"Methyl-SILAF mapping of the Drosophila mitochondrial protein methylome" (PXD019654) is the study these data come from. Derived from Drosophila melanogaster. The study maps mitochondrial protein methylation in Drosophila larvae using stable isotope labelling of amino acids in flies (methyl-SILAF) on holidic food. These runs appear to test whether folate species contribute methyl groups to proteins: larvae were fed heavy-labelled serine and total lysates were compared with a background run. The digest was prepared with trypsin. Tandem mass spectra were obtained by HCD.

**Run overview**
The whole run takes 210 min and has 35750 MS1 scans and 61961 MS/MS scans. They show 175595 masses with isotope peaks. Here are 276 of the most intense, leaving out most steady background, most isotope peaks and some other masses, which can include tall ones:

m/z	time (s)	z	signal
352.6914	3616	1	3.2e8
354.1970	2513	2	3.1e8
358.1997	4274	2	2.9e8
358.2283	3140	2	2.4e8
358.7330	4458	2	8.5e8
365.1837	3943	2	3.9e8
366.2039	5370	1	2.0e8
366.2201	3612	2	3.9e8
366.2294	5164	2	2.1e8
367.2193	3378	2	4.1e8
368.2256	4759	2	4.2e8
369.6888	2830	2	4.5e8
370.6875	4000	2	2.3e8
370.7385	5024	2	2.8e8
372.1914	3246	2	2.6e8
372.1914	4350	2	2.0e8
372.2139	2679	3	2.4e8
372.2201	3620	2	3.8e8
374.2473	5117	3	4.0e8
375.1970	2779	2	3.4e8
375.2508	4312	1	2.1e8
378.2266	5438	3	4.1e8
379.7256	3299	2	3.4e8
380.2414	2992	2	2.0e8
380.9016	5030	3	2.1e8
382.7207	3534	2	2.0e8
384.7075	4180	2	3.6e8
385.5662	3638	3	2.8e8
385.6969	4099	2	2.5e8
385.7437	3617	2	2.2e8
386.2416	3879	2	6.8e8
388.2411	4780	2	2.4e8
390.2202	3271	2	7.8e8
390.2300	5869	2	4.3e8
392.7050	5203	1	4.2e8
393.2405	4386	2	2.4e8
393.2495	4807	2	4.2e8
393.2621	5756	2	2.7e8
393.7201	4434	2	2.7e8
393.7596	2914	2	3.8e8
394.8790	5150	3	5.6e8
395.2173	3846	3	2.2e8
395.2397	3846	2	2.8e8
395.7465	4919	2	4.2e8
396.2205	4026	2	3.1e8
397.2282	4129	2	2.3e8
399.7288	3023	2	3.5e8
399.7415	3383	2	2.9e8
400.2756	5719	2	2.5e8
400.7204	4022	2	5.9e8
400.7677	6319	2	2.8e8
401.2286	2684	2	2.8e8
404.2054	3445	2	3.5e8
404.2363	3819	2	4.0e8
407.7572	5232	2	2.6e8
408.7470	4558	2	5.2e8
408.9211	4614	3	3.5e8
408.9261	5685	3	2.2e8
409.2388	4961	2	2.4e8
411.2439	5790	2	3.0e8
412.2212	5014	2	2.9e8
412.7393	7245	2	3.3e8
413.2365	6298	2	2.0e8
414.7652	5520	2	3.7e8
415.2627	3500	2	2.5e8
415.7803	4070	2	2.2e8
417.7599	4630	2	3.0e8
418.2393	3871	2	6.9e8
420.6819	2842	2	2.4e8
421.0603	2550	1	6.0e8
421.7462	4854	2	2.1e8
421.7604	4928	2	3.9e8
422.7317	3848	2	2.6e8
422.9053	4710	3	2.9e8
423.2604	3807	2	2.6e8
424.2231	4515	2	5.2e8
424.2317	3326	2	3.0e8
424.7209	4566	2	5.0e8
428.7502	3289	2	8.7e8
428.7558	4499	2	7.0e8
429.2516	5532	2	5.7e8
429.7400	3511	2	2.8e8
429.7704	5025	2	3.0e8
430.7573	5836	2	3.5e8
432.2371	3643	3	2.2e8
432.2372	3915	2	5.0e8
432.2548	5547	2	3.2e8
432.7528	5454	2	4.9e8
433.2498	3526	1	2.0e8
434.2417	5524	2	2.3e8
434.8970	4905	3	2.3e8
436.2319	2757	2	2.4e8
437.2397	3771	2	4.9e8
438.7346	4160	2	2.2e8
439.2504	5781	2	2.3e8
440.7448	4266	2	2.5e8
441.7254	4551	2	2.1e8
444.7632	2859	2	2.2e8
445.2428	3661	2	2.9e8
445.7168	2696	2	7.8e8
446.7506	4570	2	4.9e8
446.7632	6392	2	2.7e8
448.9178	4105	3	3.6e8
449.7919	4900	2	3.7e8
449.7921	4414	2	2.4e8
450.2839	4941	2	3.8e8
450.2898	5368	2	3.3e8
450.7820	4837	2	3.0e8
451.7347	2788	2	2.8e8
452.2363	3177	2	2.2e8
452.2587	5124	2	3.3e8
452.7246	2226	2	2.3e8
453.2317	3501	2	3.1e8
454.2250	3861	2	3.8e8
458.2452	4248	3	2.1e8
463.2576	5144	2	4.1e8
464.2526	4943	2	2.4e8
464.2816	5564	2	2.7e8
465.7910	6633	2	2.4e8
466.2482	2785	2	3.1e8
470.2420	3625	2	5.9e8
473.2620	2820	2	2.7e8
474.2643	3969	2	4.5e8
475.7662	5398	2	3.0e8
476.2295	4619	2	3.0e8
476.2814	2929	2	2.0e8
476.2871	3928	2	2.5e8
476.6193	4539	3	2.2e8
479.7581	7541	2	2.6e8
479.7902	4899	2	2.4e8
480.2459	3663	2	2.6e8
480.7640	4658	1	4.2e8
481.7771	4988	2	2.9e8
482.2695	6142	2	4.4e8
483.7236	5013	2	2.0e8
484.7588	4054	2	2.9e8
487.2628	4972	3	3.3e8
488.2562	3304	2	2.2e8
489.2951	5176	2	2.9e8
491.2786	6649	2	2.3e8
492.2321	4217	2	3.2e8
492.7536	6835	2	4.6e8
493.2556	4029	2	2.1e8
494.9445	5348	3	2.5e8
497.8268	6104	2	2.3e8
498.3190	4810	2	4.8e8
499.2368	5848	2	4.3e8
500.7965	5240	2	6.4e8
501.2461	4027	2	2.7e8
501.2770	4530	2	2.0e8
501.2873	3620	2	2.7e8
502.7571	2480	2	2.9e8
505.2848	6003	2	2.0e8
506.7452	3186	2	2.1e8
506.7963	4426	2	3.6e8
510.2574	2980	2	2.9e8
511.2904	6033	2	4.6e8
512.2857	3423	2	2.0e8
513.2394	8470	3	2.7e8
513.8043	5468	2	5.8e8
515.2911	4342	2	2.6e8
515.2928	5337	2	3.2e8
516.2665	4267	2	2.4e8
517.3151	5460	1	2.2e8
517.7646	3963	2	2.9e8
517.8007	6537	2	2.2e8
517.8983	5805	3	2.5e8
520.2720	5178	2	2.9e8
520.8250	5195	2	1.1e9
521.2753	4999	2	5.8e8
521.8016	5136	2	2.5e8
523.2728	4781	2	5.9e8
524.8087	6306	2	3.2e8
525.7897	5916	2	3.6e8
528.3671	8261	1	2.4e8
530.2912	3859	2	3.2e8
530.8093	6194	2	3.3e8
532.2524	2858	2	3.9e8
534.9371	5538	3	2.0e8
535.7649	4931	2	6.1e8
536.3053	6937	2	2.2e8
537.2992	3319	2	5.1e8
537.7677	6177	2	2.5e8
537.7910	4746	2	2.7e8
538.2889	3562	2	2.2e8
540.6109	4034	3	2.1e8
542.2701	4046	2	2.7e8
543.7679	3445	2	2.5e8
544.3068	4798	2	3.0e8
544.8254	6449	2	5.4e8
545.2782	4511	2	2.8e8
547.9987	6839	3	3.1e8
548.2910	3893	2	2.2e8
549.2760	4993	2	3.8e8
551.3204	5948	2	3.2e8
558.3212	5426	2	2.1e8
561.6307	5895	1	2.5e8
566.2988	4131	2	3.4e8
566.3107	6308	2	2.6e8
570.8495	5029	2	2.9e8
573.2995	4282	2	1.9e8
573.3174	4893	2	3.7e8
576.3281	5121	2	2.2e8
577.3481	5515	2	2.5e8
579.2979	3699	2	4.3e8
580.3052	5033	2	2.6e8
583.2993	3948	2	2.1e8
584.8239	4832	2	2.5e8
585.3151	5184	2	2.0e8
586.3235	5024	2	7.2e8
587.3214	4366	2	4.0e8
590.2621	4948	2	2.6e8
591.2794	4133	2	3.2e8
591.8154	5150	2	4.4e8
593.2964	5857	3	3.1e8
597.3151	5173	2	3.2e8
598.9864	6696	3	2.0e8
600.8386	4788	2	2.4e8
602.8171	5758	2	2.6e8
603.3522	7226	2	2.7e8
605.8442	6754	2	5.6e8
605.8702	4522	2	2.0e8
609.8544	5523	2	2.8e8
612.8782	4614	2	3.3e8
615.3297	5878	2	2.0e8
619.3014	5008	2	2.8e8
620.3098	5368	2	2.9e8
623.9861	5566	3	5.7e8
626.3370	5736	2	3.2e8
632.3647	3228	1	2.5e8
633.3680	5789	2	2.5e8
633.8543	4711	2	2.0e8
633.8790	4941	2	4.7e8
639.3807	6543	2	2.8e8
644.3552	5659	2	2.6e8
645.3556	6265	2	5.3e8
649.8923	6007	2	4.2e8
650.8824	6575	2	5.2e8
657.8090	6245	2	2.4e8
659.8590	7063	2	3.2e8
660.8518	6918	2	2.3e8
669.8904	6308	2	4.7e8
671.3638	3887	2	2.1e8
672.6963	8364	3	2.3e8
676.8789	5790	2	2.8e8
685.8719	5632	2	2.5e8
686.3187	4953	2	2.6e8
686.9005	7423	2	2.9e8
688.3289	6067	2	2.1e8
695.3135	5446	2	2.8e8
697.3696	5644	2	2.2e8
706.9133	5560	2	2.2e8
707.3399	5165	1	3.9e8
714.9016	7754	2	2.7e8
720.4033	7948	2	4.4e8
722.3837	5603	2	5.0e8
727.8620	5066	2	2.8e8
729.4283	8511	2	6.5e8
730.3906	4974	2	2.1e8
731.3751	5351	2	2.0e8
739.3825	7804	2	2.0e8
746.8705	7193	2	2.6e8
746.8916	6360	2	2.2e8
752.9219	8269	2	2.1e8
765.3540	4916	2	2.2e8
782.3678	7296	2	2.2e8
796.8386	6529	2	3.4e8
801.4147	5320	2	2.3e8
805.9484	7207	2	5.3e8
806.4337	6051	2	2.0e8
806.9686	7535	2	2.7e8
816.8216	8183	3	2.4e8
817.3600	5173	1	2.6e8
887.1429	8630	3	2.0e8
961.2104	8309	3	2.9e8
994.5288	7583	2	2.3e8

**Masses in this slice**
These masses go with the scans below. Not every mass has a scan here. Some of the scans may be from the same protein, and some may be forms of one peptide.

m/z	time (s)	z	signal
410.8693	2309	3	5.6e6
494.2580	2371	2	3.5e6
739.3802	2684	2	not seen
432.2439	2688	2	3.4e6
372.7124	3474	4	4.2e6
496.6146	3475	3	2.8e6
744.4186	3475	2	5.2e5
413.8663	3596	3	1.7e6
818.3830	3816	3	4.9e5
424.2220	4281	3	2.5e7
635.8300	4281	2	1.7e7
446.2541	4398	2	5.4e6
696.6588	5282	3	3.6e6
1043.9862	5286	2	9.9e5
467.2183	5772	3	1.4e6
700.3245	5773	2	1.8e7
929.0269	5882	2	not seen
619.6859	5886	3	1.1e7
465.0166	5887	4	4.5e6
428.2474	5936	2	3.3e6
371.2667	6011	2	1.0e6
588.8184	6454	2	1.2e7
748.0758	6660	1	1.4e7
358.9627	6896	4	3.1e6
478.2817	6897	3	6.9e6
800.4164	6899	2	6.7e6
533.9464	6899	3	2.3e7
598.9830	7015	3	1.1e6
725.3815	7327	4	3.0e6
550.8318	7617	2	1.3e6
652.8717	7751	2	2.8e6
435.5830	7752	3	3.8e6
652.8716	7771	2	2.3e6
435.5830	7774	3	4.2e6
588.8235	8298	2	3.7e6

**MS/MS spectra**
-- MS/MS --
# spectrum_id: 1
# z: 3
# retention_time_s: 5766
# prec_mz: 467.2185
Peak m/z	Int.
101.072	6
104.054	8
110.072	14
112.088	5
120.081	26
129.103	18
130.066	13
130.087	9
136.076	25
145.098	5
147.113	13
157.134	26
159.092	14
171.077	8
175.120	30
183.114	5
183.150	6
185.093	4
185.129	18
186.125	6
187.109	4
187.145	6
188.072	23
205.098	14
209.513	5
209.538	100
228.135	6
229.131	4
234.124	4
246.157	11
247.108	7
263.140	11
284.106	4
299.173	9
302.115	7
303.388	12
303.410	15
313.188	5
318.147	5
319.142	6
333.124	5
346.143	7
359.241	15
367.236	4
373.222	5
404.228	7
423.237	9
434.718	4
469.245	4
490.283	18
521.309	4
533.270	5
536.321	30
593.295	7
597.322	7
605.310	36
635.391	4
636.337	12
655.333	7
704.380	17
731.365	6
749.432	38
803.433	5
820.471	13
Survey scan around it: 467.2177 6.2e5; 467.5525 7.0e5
Peak identities: 175.120 = y(1) +R, 246.157 = y(2) +A, 359.241 = y(3) +I, 490.283 = y(4) +M, 605.310 = y(5) +D, 704.380 = y(6) +V, 229.131 = y(2)-NH3, 346.143 = b(3)-H2O, 333.124 = int AC[+57.0215]T, 104.054 = Imm-M, 112.088 = Imm-R-NH3, 136.076 = Imm-Y
Likeliest peptide: EYAC[+57.0215]TAVDMIAR - almost certain
Likely also present: LANVLFTR (2+, m/z 467.28): 185.129 = b(2), 299.173 = b(3), 423.237 = y(3), 536.321 = y(4), 635.391 = y(5), 749.432 = y(6), 820.471 = y(7)

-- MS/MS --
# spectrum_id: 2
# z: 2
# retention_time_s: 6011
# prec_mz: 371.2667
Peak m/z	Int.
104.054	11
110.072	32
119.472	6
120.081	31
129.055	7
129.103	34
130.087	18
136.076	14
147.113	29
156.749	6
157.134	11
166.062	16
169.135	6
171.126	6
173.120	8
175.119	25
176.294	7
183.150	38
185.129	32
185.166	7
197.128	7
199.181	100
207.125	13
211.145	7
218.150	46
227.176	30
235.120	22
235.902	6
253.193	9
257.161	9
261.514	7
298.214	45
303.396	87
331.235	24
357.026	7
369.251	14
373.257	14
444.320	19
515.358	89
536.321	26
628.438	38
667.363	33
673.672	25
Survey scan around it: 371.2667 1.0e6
Peak identities: 147.113 = y(1) +K, 218.150 = y(2) +A, 331.235 = y(3) +L, 444.320 = y(4) +L, 515.358 = y(5) +A, 628.438 = y(6) +L, 227.176 = b(2) +LL, 298.214 = b(3) +A, 129.103 = y(1)-H2O, 130.087 = y(1)-NH3, 199.181 = a(2), 157.134 = int LA-CO, 185.129 = int LA, 369.251 = int ALLA
Likeliest peptide: LLALLAK - almost certain

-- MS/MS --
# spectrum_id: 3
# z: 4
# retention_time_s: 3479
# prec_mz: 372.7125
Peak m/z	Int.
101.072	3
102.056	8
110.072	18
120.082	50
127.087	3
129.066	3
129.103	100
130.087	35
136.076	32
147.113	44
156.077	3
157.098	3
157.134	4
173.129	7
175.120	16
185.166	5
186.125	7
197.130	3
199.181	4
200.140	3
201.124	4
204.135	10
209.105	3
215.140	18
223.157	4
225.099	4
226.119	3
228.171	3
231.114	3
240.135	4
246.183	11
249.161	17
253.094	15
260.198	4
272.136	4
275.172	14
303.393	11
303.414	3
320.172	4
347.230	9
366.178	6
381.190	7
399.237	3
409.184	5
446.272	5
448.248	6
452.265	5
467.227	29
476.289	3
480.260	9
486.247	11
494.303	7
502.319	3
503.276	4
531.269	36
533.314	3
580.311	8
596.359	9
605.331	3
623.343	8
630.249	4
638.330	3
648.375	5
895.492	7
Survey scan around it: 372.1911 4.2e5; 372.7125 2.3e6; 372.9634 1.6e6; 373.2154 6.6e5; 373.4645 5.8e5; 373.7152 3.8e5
Peak identities: 147.113 = y(1) +K, 246.183 = y(2) +V, 347.230 = y(3) +T, 494.303 = y(4) +F, 623.343 = y(5) +E, 895.492 = y(8) +SGK, 448.248 = y(8)++, 228.171 = b(2) +VK, 480.260 = b(4) +DH, 129.103 = y(1)-H2O, 130.087 = y(1)-NH3, 476.289 = y(4)-H2O, 605.331 = y(5)-H2O, 452.265 = a(4), 366.178 = int DHI, 381.190 = int KDH, 102.056 = Imm-E, 110.072 = Imm-H, 120.082 = Imm-F
Likeliest peptide: VKDHISGKEFTVK - almost certain

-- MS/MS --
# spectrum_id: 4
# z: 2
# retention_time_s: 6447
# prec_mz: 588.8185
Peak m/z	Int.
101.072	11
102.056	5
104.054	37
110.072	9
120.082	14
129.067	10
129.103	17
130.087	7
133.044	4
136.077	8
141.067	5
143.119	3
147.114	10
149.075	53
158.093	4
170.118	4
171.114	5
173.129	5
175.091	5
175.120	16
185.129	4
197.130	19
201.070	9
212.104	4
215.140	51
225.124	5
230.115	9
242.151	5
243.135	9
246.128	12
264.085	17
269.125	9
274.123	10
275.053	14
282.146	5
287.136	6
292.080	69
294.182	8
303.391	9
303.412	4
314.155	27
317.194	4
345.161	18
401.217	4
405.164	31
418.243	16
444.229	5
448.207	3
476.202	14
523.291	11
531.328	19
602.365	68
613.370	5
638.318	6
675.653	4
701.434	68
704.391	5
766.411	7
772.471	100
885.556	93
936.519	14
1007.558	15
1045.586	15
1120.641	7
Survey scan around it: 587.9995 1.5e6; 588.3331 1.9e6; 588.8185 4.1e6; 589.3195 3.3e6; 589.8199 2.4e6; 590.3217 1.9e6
Peak identities: 175.120 = y(1) +R, 317.194 = y(3) +AA, 418.243 = y(4) +T, 531.328 = y(5) +L, 602.365 = y(6) +A, 701.434 = y(7) +V, 772.471 = y(8) +A, 885.556 = y(9) +L, 1045.586 = y(10) +C[+57.0215], 292.080 = b(2) +MC[+57.0215], 405.164 = b(3) +L, 476.202 = b(4) +A, 158.093 = y(1)-NH3, 401.217 = y(4)-NH3, 264.085 = a(2), 448.207 = a(4), 143.119 = int AV-CO, 171.114 = int AV, 185.129 = int LA, 197.130 = int LT-H2O, 215.140 = int LT, 242.151 = int AVA, 246.128 = int C[+57.0215]L-CO, 274.123 = int C[+57.0215]L, 345.161 = int C[+57.0215]LA, 444.229 = int C[+57.0215]LAV, 104.054 = Imm-M, 133.044 = Imm-C(cam)
Likeliest peptide: MC[+57.0215]LAVALTAAR - almost certain

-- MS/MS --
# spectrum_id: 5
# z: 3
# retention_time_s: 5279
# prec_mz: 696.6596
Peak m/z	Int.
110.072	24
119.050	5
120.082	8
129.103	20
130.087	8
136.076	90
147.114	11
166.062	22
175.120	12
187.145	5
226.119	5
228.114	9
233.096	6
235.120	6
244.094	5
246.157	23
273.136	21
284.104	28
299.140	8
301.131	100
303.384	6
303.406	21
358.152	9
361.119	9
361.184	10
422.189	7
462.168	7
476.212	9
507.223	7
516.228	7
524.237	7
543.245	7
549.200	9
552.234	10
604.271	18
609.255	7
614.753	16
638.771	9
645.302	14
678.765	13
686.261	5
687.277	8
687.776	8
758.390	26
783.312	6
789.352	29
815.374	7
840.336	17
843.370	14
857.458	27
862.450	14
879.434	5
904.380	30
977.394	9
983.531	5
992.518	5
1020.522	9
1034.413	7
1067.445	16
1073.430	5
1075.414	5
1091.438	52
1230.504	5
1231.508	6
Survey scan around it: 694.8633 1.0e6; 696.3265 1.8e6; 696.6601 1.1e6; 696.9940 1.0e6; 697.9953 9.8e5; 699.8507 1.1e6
Peak identities: 175.120 = y(1) +R, 246.157 = y(2) +A, 361.184 = y(3) +D, 476.212 = y(4) +D, 604.271 = y(5) +Q, 789.352 = y(7) +GQ, 904.380 = y(8) +D, 1067.445 = y(9) +Y, 1230.504 = y(10) +Y, 645.302 = b(6), 758.390 = b(7) +I, 857.458 = b(8) +V, 1020.522 = b(9) +Y, 358.152 = y(6)-NH3++, 226.119 = b(2)-H2O, 136.076 = Imm-Y, 1231.508 = y(10) M+1
Likeliest peptide: DKLC[+57.0215]GAIVYYDGQQDDAR selected as M+1 - almost certain

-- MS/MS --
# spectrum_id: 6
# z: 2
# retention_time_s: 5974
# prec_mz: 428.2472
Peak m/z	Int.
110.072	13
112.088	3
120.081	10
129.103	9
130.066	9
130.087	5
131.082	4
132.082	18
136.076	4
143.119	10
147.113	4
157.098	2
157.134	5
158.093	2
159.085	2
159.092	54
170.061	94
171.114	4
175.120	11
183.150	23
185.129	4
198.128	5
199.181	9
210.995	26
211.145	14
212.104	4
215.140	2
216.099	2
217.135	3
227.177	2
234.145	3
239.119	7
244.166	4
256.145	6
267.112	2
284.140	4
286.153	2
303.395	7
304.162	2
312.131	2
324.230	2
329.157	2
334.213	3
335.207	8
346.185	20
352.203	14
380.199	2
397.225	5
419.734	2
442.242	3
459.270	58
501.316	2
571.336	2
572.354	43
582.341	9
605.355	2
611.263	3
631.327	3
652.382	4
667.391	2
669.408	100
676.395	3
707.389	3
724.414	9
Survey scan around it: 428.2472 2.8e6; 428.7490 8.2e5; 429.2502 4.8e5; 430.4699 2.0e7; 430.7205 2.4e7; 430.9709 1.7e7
Peak identities: 175.120 = y(1) +R, 346.185 = y(3) +GN, 459.270 = y(4) +I, 572.354 = y(5) +I, 669.408 = y(6) +P, 335.207 = y(6)++, 284.140 = b(2) +WP, 397.225 = b(3) +I, 158.093 = y(1)-NH3, 329.157 = y(3)-NH3, 442.242 = y(4)-NH3, 652.382 = y(6)-NH3, 256.145 = a(2), 419.734 = p-NH3++, 143.119 = int IG-CO, 171.114 = int IG, 183.150 = int PI-CO, 199.181 = int II-CO, 211.145 = int PI, 227.177 = int II, 324.230 = int PII, 112.088 = Imm-R-NH3, 159.092 = Imm-W
Likeliest peptide: WPIIGNR - almost certain

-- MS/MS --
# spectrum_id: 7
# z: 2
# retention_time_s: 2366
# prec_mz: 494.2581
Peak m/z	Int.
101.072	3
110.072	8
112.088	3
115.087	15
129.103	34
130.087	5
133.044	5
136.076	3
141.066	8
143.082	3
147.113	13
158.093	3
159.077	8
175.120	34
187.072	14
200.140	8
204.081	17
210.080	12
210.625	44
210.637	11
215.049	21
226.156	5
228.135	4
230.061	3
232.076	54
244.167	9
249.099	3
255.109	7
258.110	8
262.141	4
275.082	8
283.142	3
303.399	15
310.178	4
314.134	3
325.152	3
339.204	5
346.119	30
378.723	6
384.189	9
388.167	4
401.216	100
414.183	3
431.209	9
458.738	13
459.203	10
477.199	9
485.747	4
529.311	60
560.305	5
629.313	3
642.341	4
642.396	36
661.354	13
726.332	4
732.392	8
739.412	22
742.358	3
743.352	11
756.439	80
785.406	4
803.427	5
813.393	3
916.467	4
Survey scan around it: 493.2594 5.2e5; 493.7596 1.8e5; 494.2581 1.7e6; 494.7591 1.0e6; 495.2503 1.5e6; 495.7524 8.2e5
Peak identities: 175.120 = y(1) +R, 401.216 = y(3) +PE, 529.311 = y(4) +K, 642.396 = y(5) +L, 756.439 = y(6) +N, 378.723 = y(6)++, 916.467 = y(7) +C[+57.0215], 458.738 = y(7)++, 232.076 = b(2) +AC[+57.0215], 346.119 = b(3) +N, 459.203 = b(4) +L, 813.393 = b(7) +KPE, 158.093 = y(1)-NH3, 384.189 = y(3)-NH3, 739.412 = y(6)-NH3, 204.081 = a(2), 431.209 = a(4), 785.406 = a(7), 485.747 = p-NH3++, 200.140 = int NL-CO, 226.156 = int KP, 228.135 = int NL, 275.082 = int C[+57.0215]N, 388.167 = int C[+57.0215]NL, 112.088 = Imm-R-NH3, 133.044 = Imm-C(cam)
Likeliest peptide: AC[+57.0215]NLKPER - almost certain

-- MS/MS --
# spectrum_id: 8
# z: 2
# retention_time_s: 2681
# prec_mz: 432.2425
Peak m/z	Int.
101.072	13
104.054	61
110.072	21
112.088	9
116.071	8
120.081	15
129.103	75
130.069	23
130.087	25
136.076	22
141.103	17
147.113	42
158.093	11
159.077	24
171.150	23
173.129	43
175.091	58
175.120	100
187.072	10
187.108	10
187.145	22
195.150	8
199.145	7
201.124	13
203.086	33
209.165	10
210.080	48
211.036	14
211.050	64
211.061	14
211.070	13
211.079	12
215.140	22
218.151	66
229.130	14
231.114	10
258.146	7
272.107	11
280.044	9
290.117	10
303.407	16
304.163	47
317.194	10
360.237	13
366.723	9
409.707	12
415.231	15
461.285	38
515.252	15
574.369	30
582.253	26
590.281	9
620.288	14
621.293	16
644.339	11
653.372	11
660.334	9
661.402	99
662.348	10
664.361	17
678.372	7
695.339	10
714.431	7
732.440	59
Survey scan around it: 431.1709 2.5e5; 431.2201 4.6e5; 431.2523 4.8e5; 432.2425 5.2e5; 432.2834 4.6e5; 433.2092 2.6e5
Peak identities: 175.120 = y(1) +R, 360.237 = y(3) +GK, 461.285 = y(4) +T, 574.369 = y(5) +L, 661.402 = y(6) +S, 732.440 = y(7) +A, 366.723 = y(7)++, 203.086 = b(2) +MA, 290.117 = b(3) +S, 158.093 = y(1)-NH3, 714.431 = y(7)-H2O, 272.107 = b(3)-H2O, 175.091 = a(2), 104.054 = Imm-M, 112.088 = Imm-R-NH3
Likeliest peptide: MASLTGKR - almost certain

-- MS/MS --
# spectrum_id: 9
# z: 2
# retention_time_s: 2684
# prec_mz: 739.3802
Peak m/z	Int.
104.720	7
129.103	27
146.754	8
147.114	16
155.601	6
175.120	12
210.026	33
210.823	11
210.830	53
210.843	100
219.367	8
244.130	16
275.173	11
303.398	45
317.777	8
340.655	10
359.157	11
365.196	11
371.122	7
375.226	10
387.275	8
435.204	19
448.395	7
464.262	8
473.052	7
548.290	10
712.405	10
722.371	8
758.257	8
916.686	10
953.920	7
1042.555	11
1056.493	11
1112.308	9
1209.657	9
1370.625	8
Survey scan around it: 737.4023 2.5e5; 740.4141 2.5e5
Peak identities: 147.114 = y(1) +K, 275.173 = y(3) +GA, 435.204 = y(4) +C[+57.0215], 548.290 = y(5) +L, 244.130 = b(2) +KD, 359.157 = b(3) +D, 1042.555 = b(10), 129.103 = y(1)-H2O
Likeliest peptide: KDDGTGKQVLC[+57.0215]GAK selected as M+1 - highly likely

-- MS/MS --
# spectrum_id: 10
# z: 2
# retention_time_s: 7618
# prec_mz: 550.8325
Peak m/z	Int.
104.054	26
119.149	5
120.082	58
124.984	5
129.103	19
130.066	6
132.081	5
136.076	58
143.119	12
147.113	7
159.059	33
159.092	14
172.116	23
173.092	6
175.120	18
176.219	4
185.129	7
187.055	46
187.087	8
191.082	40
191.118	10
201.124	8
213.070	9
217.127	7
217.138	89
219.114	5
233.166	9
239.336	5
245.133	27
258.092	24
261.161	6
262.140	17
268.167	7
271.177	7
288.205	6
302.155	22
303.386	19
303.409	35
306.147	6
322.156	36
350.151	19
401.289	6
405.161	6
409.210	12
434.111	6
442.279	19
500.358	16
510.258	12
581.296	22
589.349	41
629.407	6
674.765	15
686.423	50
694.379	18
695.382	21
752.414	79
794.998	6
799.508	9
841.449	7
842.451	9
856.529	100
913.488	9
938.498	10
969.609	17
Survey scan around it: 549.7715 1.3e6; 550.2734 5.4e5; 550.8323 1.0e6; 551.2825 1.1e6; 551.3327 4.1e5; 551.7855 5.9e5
Peak identities: 175.120 = y(1) +R, 288.205 = y(2) +I, 401.289 = y(3) +L, 500.358 = y(4) +V, 629.407 = y(5) +E, 686.423 = y(6) +G, 799.508 = y(7) +L, 856.529 = y(8) +G, 969.609 = y(9) +L, 245.133 = b(2) +ML, 302.155 = b(3) +G, 271.177 = y(2)-NH3, 217.138 = a(2), 104.054 = Imm-M
Likeliest peptide: MLGLGEVLIR - almost certain
Likely also present: YWYFGPLR (2+, m/z 551.28): 350.151 = b(2), 442.279 = y(4), 589.349 = y(5), 752.414 = y(6), 938.498 = y(7)

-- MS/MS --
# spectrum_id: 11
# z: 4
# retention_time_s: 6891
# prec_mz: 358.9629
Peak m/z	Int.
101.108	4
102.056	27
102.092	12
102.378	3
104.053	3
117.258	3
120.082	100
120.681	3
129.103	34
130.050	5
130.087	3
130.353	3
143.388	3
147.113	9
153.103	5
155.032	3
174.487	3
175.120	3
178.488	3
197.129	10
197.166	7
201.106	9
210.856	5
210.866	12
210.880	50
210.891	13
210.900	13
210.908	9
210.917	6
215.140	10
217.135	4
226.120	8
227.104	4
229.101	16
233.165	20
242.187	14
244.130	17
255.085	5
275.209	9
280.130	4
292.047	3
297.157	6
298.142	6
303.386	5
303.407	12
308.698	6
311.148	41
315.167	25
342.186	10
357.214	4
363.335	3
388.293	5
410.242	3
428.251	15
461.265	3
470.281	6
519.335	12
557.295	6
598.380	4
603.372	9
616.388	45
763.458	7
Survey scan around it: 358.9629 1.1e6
Peak identities: 147.113 = y(1) +K, 275.209 = y(2) +K, 388.293 = y(3) +L, 519.335 = y(4) +M, 616.388 = y(5) +P, 308.698 = y(5)++, 763.458 = y(6) +F, 244.130 = b(2) +KD, 315.167 = b(3) +A, 428.251 = b(4) +L, 557.295 = b(5) +E, 129.103 = y(1)-H2O, 130.087 = y(1)-NH3, 226.120 = b(2)-H2O, 227.104 = b(2)-NH3, 297.157 = b(3)-H2O, 298.142 = b(3)-NH3, 410.242 = b(4)-H2O, 101.108 = a(1), 201.106 = int PM-CO, 229.101 = int PM, 242.187 = int LK, 342.186 = int PML, 470.281 = int PMLK, 102.056 = Imm-E, 104.053 = Imm-M, 120.082 = Imm-F
Likeliest peptide: KDALELFPMLKK - almost certain

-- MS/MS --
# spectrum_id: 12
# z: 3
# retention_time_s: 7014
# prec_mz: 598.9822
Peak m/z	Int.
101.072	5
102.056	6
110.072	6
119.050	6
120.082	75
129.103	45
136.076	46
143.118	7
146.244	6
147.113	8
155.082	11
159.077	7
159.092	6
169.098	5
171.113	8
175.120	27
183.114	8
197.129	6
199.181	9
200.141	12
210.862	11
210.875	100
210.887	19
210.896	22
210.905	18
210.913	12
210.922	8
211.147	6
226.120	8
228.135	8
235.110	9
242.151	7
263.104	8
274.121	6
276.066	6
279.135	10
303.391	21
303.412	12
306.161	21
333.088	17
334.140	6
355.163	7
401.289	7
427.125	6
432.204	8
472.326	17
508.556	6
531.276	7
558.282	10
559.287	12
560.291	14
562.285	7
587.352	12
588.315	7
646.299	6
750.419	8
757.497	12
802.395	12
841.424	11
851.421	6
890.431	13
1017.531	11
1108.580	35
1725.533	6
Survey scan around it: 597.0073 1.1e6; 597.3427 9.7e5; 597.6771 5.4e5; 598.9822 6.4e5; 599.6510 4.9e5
Peak identities: 175.120 = y(1) +R, 401.289 = y(3) +LI, 472.326 = y(4) +A, 587.352 = y(5) +D, 750.419 = y(6) +Y, 1108.580 = y(9) +PFN, 841.424 = y(14)++, 171.113 = b(2) +LG, 802.395 = b(14)-NH3++, 143.118 = a(2), 333.088 = int GDC[+57.0215], 120.082 = Imm-F, 136.076 = Imm-Y
Likeliest peptide: LGDC[+57.0215]IKPFNYDALIR - almost certain

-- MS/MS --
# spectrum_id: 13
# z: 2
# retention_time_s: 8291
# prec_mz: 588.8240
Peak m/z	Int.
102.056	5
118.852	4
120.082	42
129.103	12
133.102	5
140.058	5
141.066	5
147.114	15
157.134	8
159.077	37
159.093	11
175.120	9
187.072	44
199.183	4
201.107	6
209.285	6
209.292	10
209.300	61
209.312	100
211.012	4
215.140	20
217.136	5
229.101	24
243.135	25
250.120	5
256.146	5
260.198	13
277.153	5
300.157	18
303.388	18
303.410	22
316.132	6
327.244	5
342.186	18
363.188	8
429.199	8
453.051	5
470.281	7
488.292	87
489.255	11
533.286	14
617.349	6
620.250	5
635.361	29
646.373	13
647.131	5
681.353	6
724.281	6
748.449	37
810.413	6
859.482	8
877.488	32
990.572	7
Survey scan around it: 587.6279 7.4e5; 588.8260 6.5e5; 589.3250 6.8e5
Peak identities: 147.114 = y(1) +K, 260.198 = y(2) +L, 488.292 = y(4) +PM, 635.361 = y(5) +F, 748.449 = y(6) +L, 877.488 = y(7) +E, 990.572 = y(8) +L, 187.072 = b(2) +DA, 300.157 = b(3) +L, 429.199 = b(4) +E, 129.103 = y(1)-H2O, 470.281 = y(4)-H2O, 859.482 = y(7)-H2O, 159.077 = a(2), 201.107 = int PM-CO, 215.140 = int LE-CO, 229.101 = int PM, 243.135 = int LE, 342.186 = int PML, 489.255 = int LFPM, 102.056 = Imm-E, 120.082 = Imm-F
Likeliest peptide: DALELFPMLK - almost certain

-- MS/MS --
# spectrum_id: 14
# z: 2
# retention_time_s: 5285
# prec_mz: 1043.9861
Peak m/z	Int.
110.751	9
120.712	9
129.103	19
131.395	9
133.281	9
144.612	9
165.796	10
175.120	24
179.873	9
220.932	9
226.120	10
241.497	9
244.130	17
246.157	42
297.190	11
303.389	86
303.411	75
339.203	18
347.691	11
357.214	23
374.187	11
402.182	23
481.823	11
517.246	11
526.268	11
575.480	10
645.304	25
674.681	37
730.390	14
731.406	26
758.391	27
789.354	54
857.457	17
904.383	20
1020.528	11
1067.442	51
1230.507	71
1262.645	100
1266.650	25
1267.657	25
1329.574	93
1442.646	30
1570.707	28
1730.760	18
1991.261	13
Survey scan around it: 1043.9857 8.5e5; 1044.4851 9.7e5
Peak identities: 175.120 = y(1) +R, 246.157 = y(2) +A, 789.354 = y(7), 904.383 = y(8) +D, 1067.442 = y(9) +Y, 1230.507 = y(10) +Y, 1329.574 = y(11) +V, 1570.707 = y(14) +GAI, 1730.760 = y(15) +C[+57.0215], 244.130 = b(2) +DK, 357.214 = b(3) +L, 517.246 = b(4) +C[+57.0215], 645.304 = b(6) +GA, 758.391 = b(7) +I, 857.457 = b(8) +V, 1020.528 = b(9) +Y, 226.120 = b(2)-H2O, 339.203 = b(3)-H2O, 730.390 = a(7), 402.182 = int LC[+57.0215]GA
Likeliest peptide: DKLC[+57.0215]GAIVYYDGQQDDAR - almost certain

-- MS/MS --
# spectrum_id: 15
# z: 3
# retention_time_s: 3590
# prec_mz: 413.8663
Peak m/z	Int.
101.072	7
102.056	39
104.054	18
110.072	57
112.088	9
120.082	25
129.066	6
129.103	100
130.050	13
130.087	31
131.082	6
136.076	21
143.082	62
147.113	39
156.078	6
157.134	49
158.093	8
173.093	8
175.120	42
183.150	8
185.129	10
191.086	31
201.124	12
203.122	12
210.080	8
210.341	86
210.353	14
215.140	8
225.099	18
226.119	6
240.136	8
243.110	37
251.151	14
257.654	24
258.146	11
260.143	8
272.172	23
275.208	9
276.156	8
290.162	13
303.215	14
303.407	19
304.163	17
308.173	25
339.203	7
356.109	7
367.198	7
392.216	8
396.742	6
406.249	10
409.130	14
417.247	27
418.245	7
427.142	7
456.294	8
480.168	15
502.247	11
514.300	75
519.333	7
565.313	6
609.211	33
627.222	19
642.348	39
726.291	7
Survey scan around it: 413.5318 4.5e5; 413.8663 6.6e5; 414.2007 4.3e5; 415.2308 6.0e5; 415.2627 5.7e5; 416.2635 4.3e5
Peak identities: 175.120 = y(1) +R, 304.163 = y(2) +E, 417.247 = y(3) +L, 514.300 = y(4) +P, 257.654 = y(4)++, 427.142 = b(3) +EC[+57.0215]H, 627.222 = b(5) +AE, 726.291 = b(6) +V, 158.093 = y(1)-NH3, 409.130 = b(3)-H2O, 480.168 = b(4)-H2O, 609.211 = b(5)-H2O, 102.056 = a(1), 110.072 = Imm-H, 112.088 = Imm-R-NH3
Likeliest peptide: EC[+57.0215]HAEVPLER - almost certain

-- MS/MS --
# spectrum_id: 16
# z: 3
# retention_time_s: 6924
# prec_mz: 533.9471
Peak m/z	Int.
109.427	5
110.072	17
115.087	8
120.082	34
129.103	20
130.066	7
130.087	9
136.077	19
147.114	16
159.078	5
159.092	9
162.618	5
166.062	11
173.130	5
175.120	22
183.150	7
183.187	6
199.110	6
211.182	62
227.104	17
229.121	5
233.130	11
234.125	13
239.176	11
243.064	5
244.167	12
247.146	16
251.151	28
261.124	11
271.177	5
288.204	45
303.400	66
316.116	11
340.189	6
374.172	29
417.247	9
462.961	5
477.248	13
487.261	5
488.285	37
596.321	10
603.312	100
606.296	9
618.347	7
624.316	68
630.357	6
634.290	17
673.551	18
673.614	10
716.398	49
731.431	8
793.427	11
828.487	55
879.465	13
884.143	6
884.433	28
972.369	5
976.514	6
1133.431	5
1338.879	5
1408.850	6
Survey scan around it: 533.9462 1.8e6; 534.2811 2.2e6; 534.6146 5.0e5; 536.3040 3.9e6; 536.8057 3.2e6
Peak identities: 175.120 = y(1) +R, 288.204 = y(2) +I, 417.247 = y(3) +E, 488.285 = y(4) +A, 603.312 = y(5) +D, 716.398 = y(6) +I, 879.465 = y(7) +Y, 976.514 = y(8) +P, 251.151 = b(2) +IH, 477.248 = b(4) +PE, 624.316 = b(5) +F, 884.433 = b(7) +PY, 271.177 = y(2)-NH3, 596.321 = a(5), 199.110 = int PE-CO, 227.104 = int PE, 229.121 = int ID, 233.130 = int PY-CO, 261.124 = int PY, 316.116 = int DAE, 374.172 = int PEF, 634.290 = int PEFPY, 110.072 = Imm-H, 120.082 = Imm-F, 136.077 = Imm-Y
Likeliest peptide: IHPEFPYIDAEIR - almost certain

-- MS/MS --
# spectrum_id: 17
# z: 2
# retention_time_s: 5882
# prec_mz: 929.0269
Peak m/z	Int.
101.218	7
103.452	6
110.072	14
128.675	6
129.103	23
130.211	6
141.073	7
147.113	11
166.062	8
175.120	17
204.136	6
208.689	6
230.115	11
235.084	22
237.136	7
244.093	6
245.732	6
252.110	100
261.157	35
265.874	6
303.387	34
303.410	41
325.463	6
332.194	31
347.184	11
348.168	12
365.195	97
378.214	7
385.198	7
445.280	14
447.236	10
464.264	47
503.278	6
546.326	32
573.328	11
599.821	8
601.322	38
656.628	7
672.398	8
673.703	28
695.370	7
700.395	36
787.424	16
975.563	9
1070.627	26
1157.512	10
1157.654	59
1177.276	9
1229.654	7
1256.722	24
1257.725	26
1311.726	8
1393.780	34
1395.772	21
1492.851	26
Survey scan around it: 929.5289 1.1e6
Peak identities: 147.113 = y(1) +K, 204.136 = y(2) +G, 261.157 = y(3) +G, 332.194 = y(4) +A, 445.280 = y(5) +I, 546.326 = y(6) +T, 1070.627 = y(11), 1157.654 = y(12) +S, 1256.722 = y(13) +V, 1393.780 = y(14) +H, 1492.851 = y(15) +V, 252.110 = b(2) +NH, 365.195 = b(3) +I, 464.264 = b(4) +V, 601.322 = b(5) +H, 700.395 = b(6) +V, 787.424 = b(7) +S, 599.821 = b(11)++, 1311.726 = b(12) +I, 129.103 = y(1)-H2O, 235.084 = b(2)-NH3, 347.184 = b(3)-H2O, 348.168 = b(3)-NH3, 447.236 = b(4)-NH3, 573.328 = a(5), 672.398 = a(6), 237.136 = int VH, 110.072 = Imm-H, 1257.725 = y(13) M+1
Likeliest peptide: NHIVHVSPSNLITIAGGK - almost certain

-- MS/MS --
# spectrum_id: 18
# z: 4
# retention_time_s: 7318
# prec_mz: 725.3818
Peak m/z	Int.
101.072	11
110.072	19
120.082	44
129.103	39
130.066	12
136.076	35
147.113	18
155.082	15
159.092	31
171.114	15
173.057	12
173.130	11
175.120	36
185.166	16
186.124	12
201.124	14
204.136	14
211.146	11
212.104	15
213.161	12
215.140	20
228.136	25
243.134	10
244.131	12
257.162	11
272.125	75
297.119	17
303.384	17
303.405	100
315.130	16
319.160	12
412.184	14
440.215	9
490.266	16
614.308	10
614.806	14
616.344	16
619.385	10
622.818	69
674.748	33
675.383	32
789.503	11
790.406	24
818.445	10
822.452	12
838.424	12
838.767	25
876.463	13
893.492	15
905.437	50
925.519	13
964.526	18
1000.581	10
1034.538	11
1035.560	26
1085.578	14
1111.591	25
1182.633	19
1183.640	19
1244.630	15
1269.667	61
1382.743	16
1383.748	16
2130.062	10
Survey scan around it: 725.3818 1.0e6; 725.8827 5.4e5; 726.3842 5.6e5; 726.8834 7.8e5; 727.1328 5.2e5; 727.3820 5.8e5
Peak identities: 175.120 = y(1) +R, 675.383 = y(6), 790.406 = y(7) +D, 905.437 = y(8) +D, 1244.630 = y(11) +PNK, 622.818 = y(11)++, 838.424 = y(23)+++, 173.057 = b(2) +GD, 272.125 = b(3) +V, 614.308 = y(11)-NH3++, 244.131 = a(3), 101.072 = Imm-Q, 159.092 = Imm-W, 614.806 = y(11)-NH3++ M+1
Likeliest peptide: GDVLSAWSGIRPLVSDPNKDDTQSLAR selected as M+1 - highly likely

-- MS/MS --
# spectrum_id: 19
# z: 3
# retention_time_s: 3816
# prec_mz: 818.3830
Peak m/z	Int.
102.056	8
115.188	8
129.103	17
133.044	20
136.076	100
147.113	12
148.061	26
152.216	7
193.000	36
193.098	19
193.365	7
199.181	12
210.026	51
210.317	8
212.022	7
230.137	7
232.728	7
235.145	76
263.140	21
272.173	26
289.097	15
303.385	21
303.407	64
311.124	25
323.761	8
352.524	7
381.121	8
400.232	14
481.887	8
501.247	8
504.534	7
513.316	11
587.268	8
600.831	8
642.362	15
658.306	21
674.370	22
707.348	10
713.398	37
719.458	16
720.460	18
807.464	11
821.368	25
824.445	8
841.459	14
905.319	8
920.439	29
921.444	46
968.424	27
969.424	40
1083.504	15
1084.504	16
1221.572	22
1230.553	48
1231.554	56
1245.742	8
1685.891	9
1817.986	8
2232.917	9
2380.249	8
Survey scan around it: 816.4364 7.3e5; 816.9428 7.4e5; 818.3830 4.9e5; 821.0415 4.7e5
Peak identities: nothing assigned
Likeliest peptide: no reliable match

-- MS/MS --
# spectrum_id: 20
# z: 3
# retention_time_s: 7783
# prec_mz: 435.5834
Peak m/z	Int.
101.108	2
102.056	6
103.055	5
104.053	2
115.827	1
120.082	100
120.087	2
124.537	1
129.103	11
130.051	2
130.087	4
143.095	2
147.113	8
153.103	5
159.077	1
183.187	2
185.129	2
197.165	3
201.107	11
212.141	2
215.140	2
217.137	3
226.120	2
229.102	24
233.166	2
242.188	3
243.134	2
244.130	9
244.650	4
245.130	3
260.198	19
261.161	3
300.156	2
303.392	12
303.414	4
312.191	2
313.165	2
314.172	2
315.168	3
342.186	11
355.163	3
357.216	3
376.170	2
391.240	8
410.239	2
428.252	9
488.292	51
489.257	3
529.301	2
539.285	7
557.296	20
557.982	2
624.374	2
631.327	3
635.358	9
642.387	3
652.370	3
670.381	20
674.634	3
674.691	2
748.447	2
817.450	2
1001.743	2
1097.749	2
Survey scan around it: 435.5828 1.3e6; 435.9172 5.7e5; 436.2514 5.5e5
Compared with scan 11, this peptide measures about 128.09 Da lighter. The peaks in common include that scan's b(2), b(3), b(4), b(5) and y(1). Moved by the same mass, divided by the ion's charge: scan 11's y(3) to 260.198 (y(2) here), y(4) to 391.240 (y(3) here), y(5) to 488.292 (y(4) here), y(5)++ to 244.650 (y(4)++ here), y(6) to 635.358 (y(5) here).
Peak identities: 147.113 = y(1) +K, 260.198 = y(2) +L, 391.240 = y(3) +M, 488.292 = y(4) +P, 244.650 = y(4)++, 635.358 = y(5) +F, 748.447 = y(6) +L, 244.130 = b(2) +KD, 315.168 = b(3) +A, 428.252 = b(4) +L, 557.296 = b(5) +E, 670.381 = b(6) +L, 817.450 = b(7) +F, 129.103 = y(1)-H2O, 130.087 = y(1)-NH3, 242.188 = y(2)-H2O, 226.120 = b(2)-H2O, 410.239 = b(4)-H2O, 539.285 = b(5)-H2O, 652.370 = b(6)-H2O, 101.108 = a(1), 529.301 = a(5), 642.387 = a(6), 185.129 = int AL, 201.107 = int PM-CO, 215.140 = int LE-CO, 217.137 = int FP-CO, 229.102 = int PM, 233.166 = int LF-CO, 243.134 = int LE, 245.130 = int FP, 261.161 = int LF, 300.156 = int DAL, 314.172 = int ALE, 342.186 = int PML, 376.170 = int FPM, 489.257 = int LFPM, 102.056 = Imm-E, 104.053 = Imm-M, 120.082 = Imm-F
Likeliest peptide: KDALELFPMLK - almost certain

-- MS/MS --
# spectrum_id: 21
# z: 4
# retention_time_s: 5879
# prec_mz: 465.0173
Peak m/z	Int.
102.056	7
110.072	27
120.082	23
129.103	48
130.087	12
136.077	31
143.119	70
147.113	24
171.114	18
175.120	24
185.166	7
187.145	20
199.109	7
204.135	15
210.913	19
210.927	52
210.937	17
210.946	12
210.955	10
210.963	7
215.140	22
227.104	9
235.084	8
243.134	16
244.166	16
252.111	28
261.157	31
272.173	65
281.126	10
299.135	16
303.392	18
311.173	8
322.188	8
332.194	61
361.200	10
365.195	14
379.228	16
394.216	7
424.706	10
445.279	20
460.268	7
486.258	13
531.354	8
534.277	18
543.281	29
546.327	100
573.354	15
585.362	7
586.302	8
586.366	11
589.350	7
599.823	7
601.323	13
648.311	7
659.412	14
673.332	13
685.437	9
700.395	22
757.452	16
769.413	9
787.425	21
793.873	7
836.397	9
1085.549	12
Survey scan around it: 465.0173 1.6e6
Same neutral mass as scan 17, in a different charge state and at about the same time. Recurring here: that scan's b(7), b(11)++, y(1), y(2), y(3), y(4), y(5) and y(6).
Peak identities: 147.113 = y(1) +K, 204.135 = y(2) +G, 261.157 = y(3) +G, 332.194 = y(4) +A, 445.279 = y(5) +I, 546.327 = y(6) +T, 659.412 = y(7) +I, 252.111 = b(2) +NH, 365.195 = b(3) +I, 601.323 = b(5) +VH, 700.395 = b(6) +V, 787.425 = b(7) +S, 394.216 = b(7)++, 486.258 = b(9)++ +PS, 1085.549 = b(10) +N, 543.281 = b(10)++, 599.823 = b(11)++ +L, 129.103 = y(1)-H2O, 130.087 = y(1)-NH3, 235.084 = b(2)-NH3, 769.413 = b(7)-H2O, 534.277 = b(10)-H2O++, 187.145 = int IT-CO, 215.140 = int IT, 281.126 = int PSN-H2O, 299.135 = int PSN, 110.072 = Imm-H
Likeliest peptide: NHIVHVSPSNLITIAGGK - almost certain

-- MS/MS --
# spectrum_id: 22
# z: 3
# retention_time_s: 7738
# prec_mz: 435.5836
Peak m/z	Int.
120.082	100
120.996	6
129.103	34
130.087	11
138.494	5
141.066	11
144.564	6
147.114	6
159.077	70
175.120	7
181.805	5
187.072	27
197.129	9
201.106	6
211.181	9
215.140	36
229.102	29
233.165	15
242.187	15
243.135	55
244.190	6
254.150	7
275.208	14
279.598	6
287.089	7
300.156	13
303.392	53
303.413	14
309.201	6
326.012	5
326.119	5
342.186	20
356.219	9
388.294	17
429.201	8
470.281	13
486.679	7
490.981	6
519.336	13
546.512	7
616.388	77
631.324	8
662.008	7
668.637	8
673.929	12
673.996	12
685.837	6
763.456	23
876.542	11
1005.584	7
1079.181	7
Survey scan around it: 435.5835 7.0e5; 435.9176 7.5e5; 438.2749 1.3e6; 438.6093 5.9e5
Relative to scan 11, the neutral mass is about 128.09 Da lighter. Recurring here: that scan's y(1), y(2), y(3), y(4), y(5) and y(6). Shifted by that mass: scan 11's b(3) to 187.072 (b(2) here), b(4) to 300.156 (b(3) here), b(5) to 429.201 (b(4) here).
Peak identities: 147.114 = y(1) +K, 275.208 = y(2) +K, 388.294 = y(3) +L, 519.336 = y(4) +M, 616.388 = y(5) +P, 763.456 = y(6) +F, 876.542 = y(7) +L, 1005.584 = y(8) +E, 187.072 = b(2) +DA, 300.156 = b(3) +L, 429.201 = b(4) +E, 129.103 = y(1)-H2O, 130.087 = y(1)-NH3, 159.077 = a(2), 201.106 = int PM-CO, 215.140 = int LE-CO, 229.102 = int PM, 242.187 = int LK, 243.135 = int LE, 342.186 = int PML, 356.219 = int LEL, 470.281 = int PMLK, 120.082 = Imm-F
Likeliest peptide: DALELFPMLKK - almost certain

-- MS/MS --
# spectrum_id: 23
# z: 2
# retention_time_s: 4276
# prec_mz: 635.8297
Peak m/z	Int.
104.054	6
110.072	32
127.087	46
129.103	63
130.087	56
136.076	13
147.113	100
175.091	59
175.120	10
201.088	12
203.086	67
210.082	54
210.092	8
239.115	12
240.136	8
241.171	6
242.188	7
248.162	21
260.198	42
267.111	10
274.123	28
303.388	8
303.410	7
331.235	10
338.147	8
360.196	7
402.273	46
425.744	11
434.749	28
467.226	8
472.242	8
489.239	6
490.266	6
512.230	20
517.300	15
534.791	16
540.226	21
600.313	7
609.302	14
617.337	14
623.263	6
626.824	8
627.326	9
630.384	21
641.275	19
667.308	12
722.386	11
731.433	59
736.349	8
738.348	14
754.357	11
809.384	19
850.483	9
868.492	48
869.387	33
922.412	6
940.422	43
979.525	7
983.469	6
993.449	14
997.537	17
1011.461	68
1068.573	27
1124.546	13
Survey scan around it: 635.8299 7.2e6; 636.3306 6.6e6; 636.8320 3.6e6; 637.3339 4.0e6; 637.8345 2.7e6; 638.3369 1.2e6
Peak identities: 147.113 = y(1) +K, 260.198 = y(2) +I, 331.235 = y(3) +A, 402.273 = y(4) +A, 517.300 = y(5) +D, 630.384 = y(6) +I, 731.433 = y(7) +T, 868.492 = y(8) +H, 434.749 = y(8)++, 997.537 = y(9) +E, 1068.573 = y(10) +A, 534.791 = y(10)++, 600.313 = y(11)++ +M, 203.086 = b(2) +AM, 274.123 = b(3) +A, 540.226 = b(5) +EH, 641.275 = b(6) +T, 754.357 = b(7) +I, 869.387 = b(8) +D, 940.422 = b(9) +A, 1011.461 = b(10) +A, 1124.546 = b(11) +I, 129.103 = y(1)-H2O, 130.087 = y(1)-NH3, 242.188 = y(2)-H2O, 850.483 = y(8)-H2O, 425.744 = y(8)-H2O++, 979.525 = y(9)-H2O, 490.266 = y(9)-H2O++, 623.263 = b(6)-H2O, 736.349 = b(7)-H2O, 922.412 = b(9)-H2O, 993.449 = b(10)-H2O, 175.091 = a(2), 512.230 = a(5), 983.469 = a(10), 626.824 = p-H2O++, 201.088 = int AE, 239.115 = int HT, 267.111 = int EH, 338.147 = int AEH, 467.226 = int HTID, 104.054 = Imm-M, 110.072 = Imm-H, 627.326 = p-H2O++ M+1
Likeliest peptide: AMAEHTIDAAIK - almost certain

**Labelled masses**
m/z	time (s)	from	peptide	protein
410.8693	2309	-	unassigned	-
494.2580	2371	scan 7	AC[+57.0215]NLKPER	Gpo1
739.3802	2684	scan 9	KDDGTGKQVLC[+57.0215]GAK selected as M+1	Gpo1
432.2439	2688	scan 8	MASLTGKR	Gpo1
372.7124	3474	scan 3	VKDHISGKEFTVK	Gpo1
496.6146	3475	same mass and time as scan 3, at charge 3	VKDHISGKEFTVK	Gpo1
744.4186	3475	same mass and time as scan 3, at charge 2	VKDHISGKEFTVK	Gpo1
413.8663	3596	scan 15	EC[+57.0215]HAEVPLER	Hml
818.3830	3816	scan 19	unassigned	-
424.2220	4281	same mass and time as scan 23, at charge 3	AMAEHTIDAAIK	Gpo1
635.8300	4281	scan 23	AMAEHTIDAAIK	Gpo1
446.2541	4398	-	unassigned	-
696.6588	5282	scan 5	DKLC[+57.0215]GAIVYYDGQQDDAR selected as M+1	Gpo1
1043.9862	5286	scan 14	DKLC[+57.0215]GAIVYYDGQQDDAR	Gpo1
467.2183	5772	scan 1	EYAC[+57.0215]TAVDMIAR	Gpo1
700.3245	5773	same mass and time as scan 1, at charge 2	EYAC[+57.0215]TAVDMIAR	Gpo1
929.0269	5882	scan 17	NHIVHVSPSNLITIAGGK	Gpo1
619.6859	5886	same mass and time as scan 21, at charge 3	NHIVHVSPSNLITIAGGK	Gpo1
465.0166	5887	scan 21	NHIVHVSPSNLITIAGGK	Gpo1
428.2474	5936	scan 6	WPIIGNR	Gpo1
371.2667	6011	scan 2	LLALLAK	Hml
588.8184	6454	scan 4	MC[+57.0215]LAVALTAAR	Gpo1
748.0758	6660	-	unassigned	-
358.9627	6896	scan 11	KDALELFPMLKK	Gpo1
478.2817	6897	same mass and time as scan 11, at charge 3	KDALELFPMLKK	Gpo1
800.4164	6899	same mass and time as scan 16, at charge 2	IHPEFPYIDAEIR	Gpo1
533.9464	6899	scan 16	IHPEFPYIDAEIR	Gpo1
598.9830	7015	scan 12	LGDC[+57.0215]IKPFNYDALIR	Hml
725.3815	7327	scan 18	GDVLSAWSGIRPLVSDPNKDDTQSLAR selected as M+1	Gpo1
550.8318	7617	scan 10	MLGLGEVLIR	Hml
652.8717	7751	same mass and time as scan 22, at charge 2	DALELFPMLKK	Gpo1
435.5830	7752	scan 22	DALELFPMLKK	Gpo1
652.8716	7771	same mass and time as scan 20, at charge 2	KDALELFPMLK	Gpo1
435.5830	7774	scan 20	KDALELFPMLK	Gpo1
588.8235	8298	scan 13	DALELFPMLK	Gpo1

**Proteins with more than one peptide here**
- Scans 1, 3, 4, 5, 6, 7, 8, 9, 11, 13, 14, 16, 17, 18, 20, 21, 22 and 23: 16 peptides of Glycerol-3-phosphate dehydrogenase (Gpo1, Q7K569). These scans cover residues 192-232, 249-275, 385-429, 435-454, 506-533 and 538-549 of its 724 residues.
- Scans 2, 10, 12 and 15: 4 peptides of Hemolectin (Hml, Q9U5D0). These scans cover residues 435-441, 693-707, 949-958 and 1552-1561 of its 3843 residues.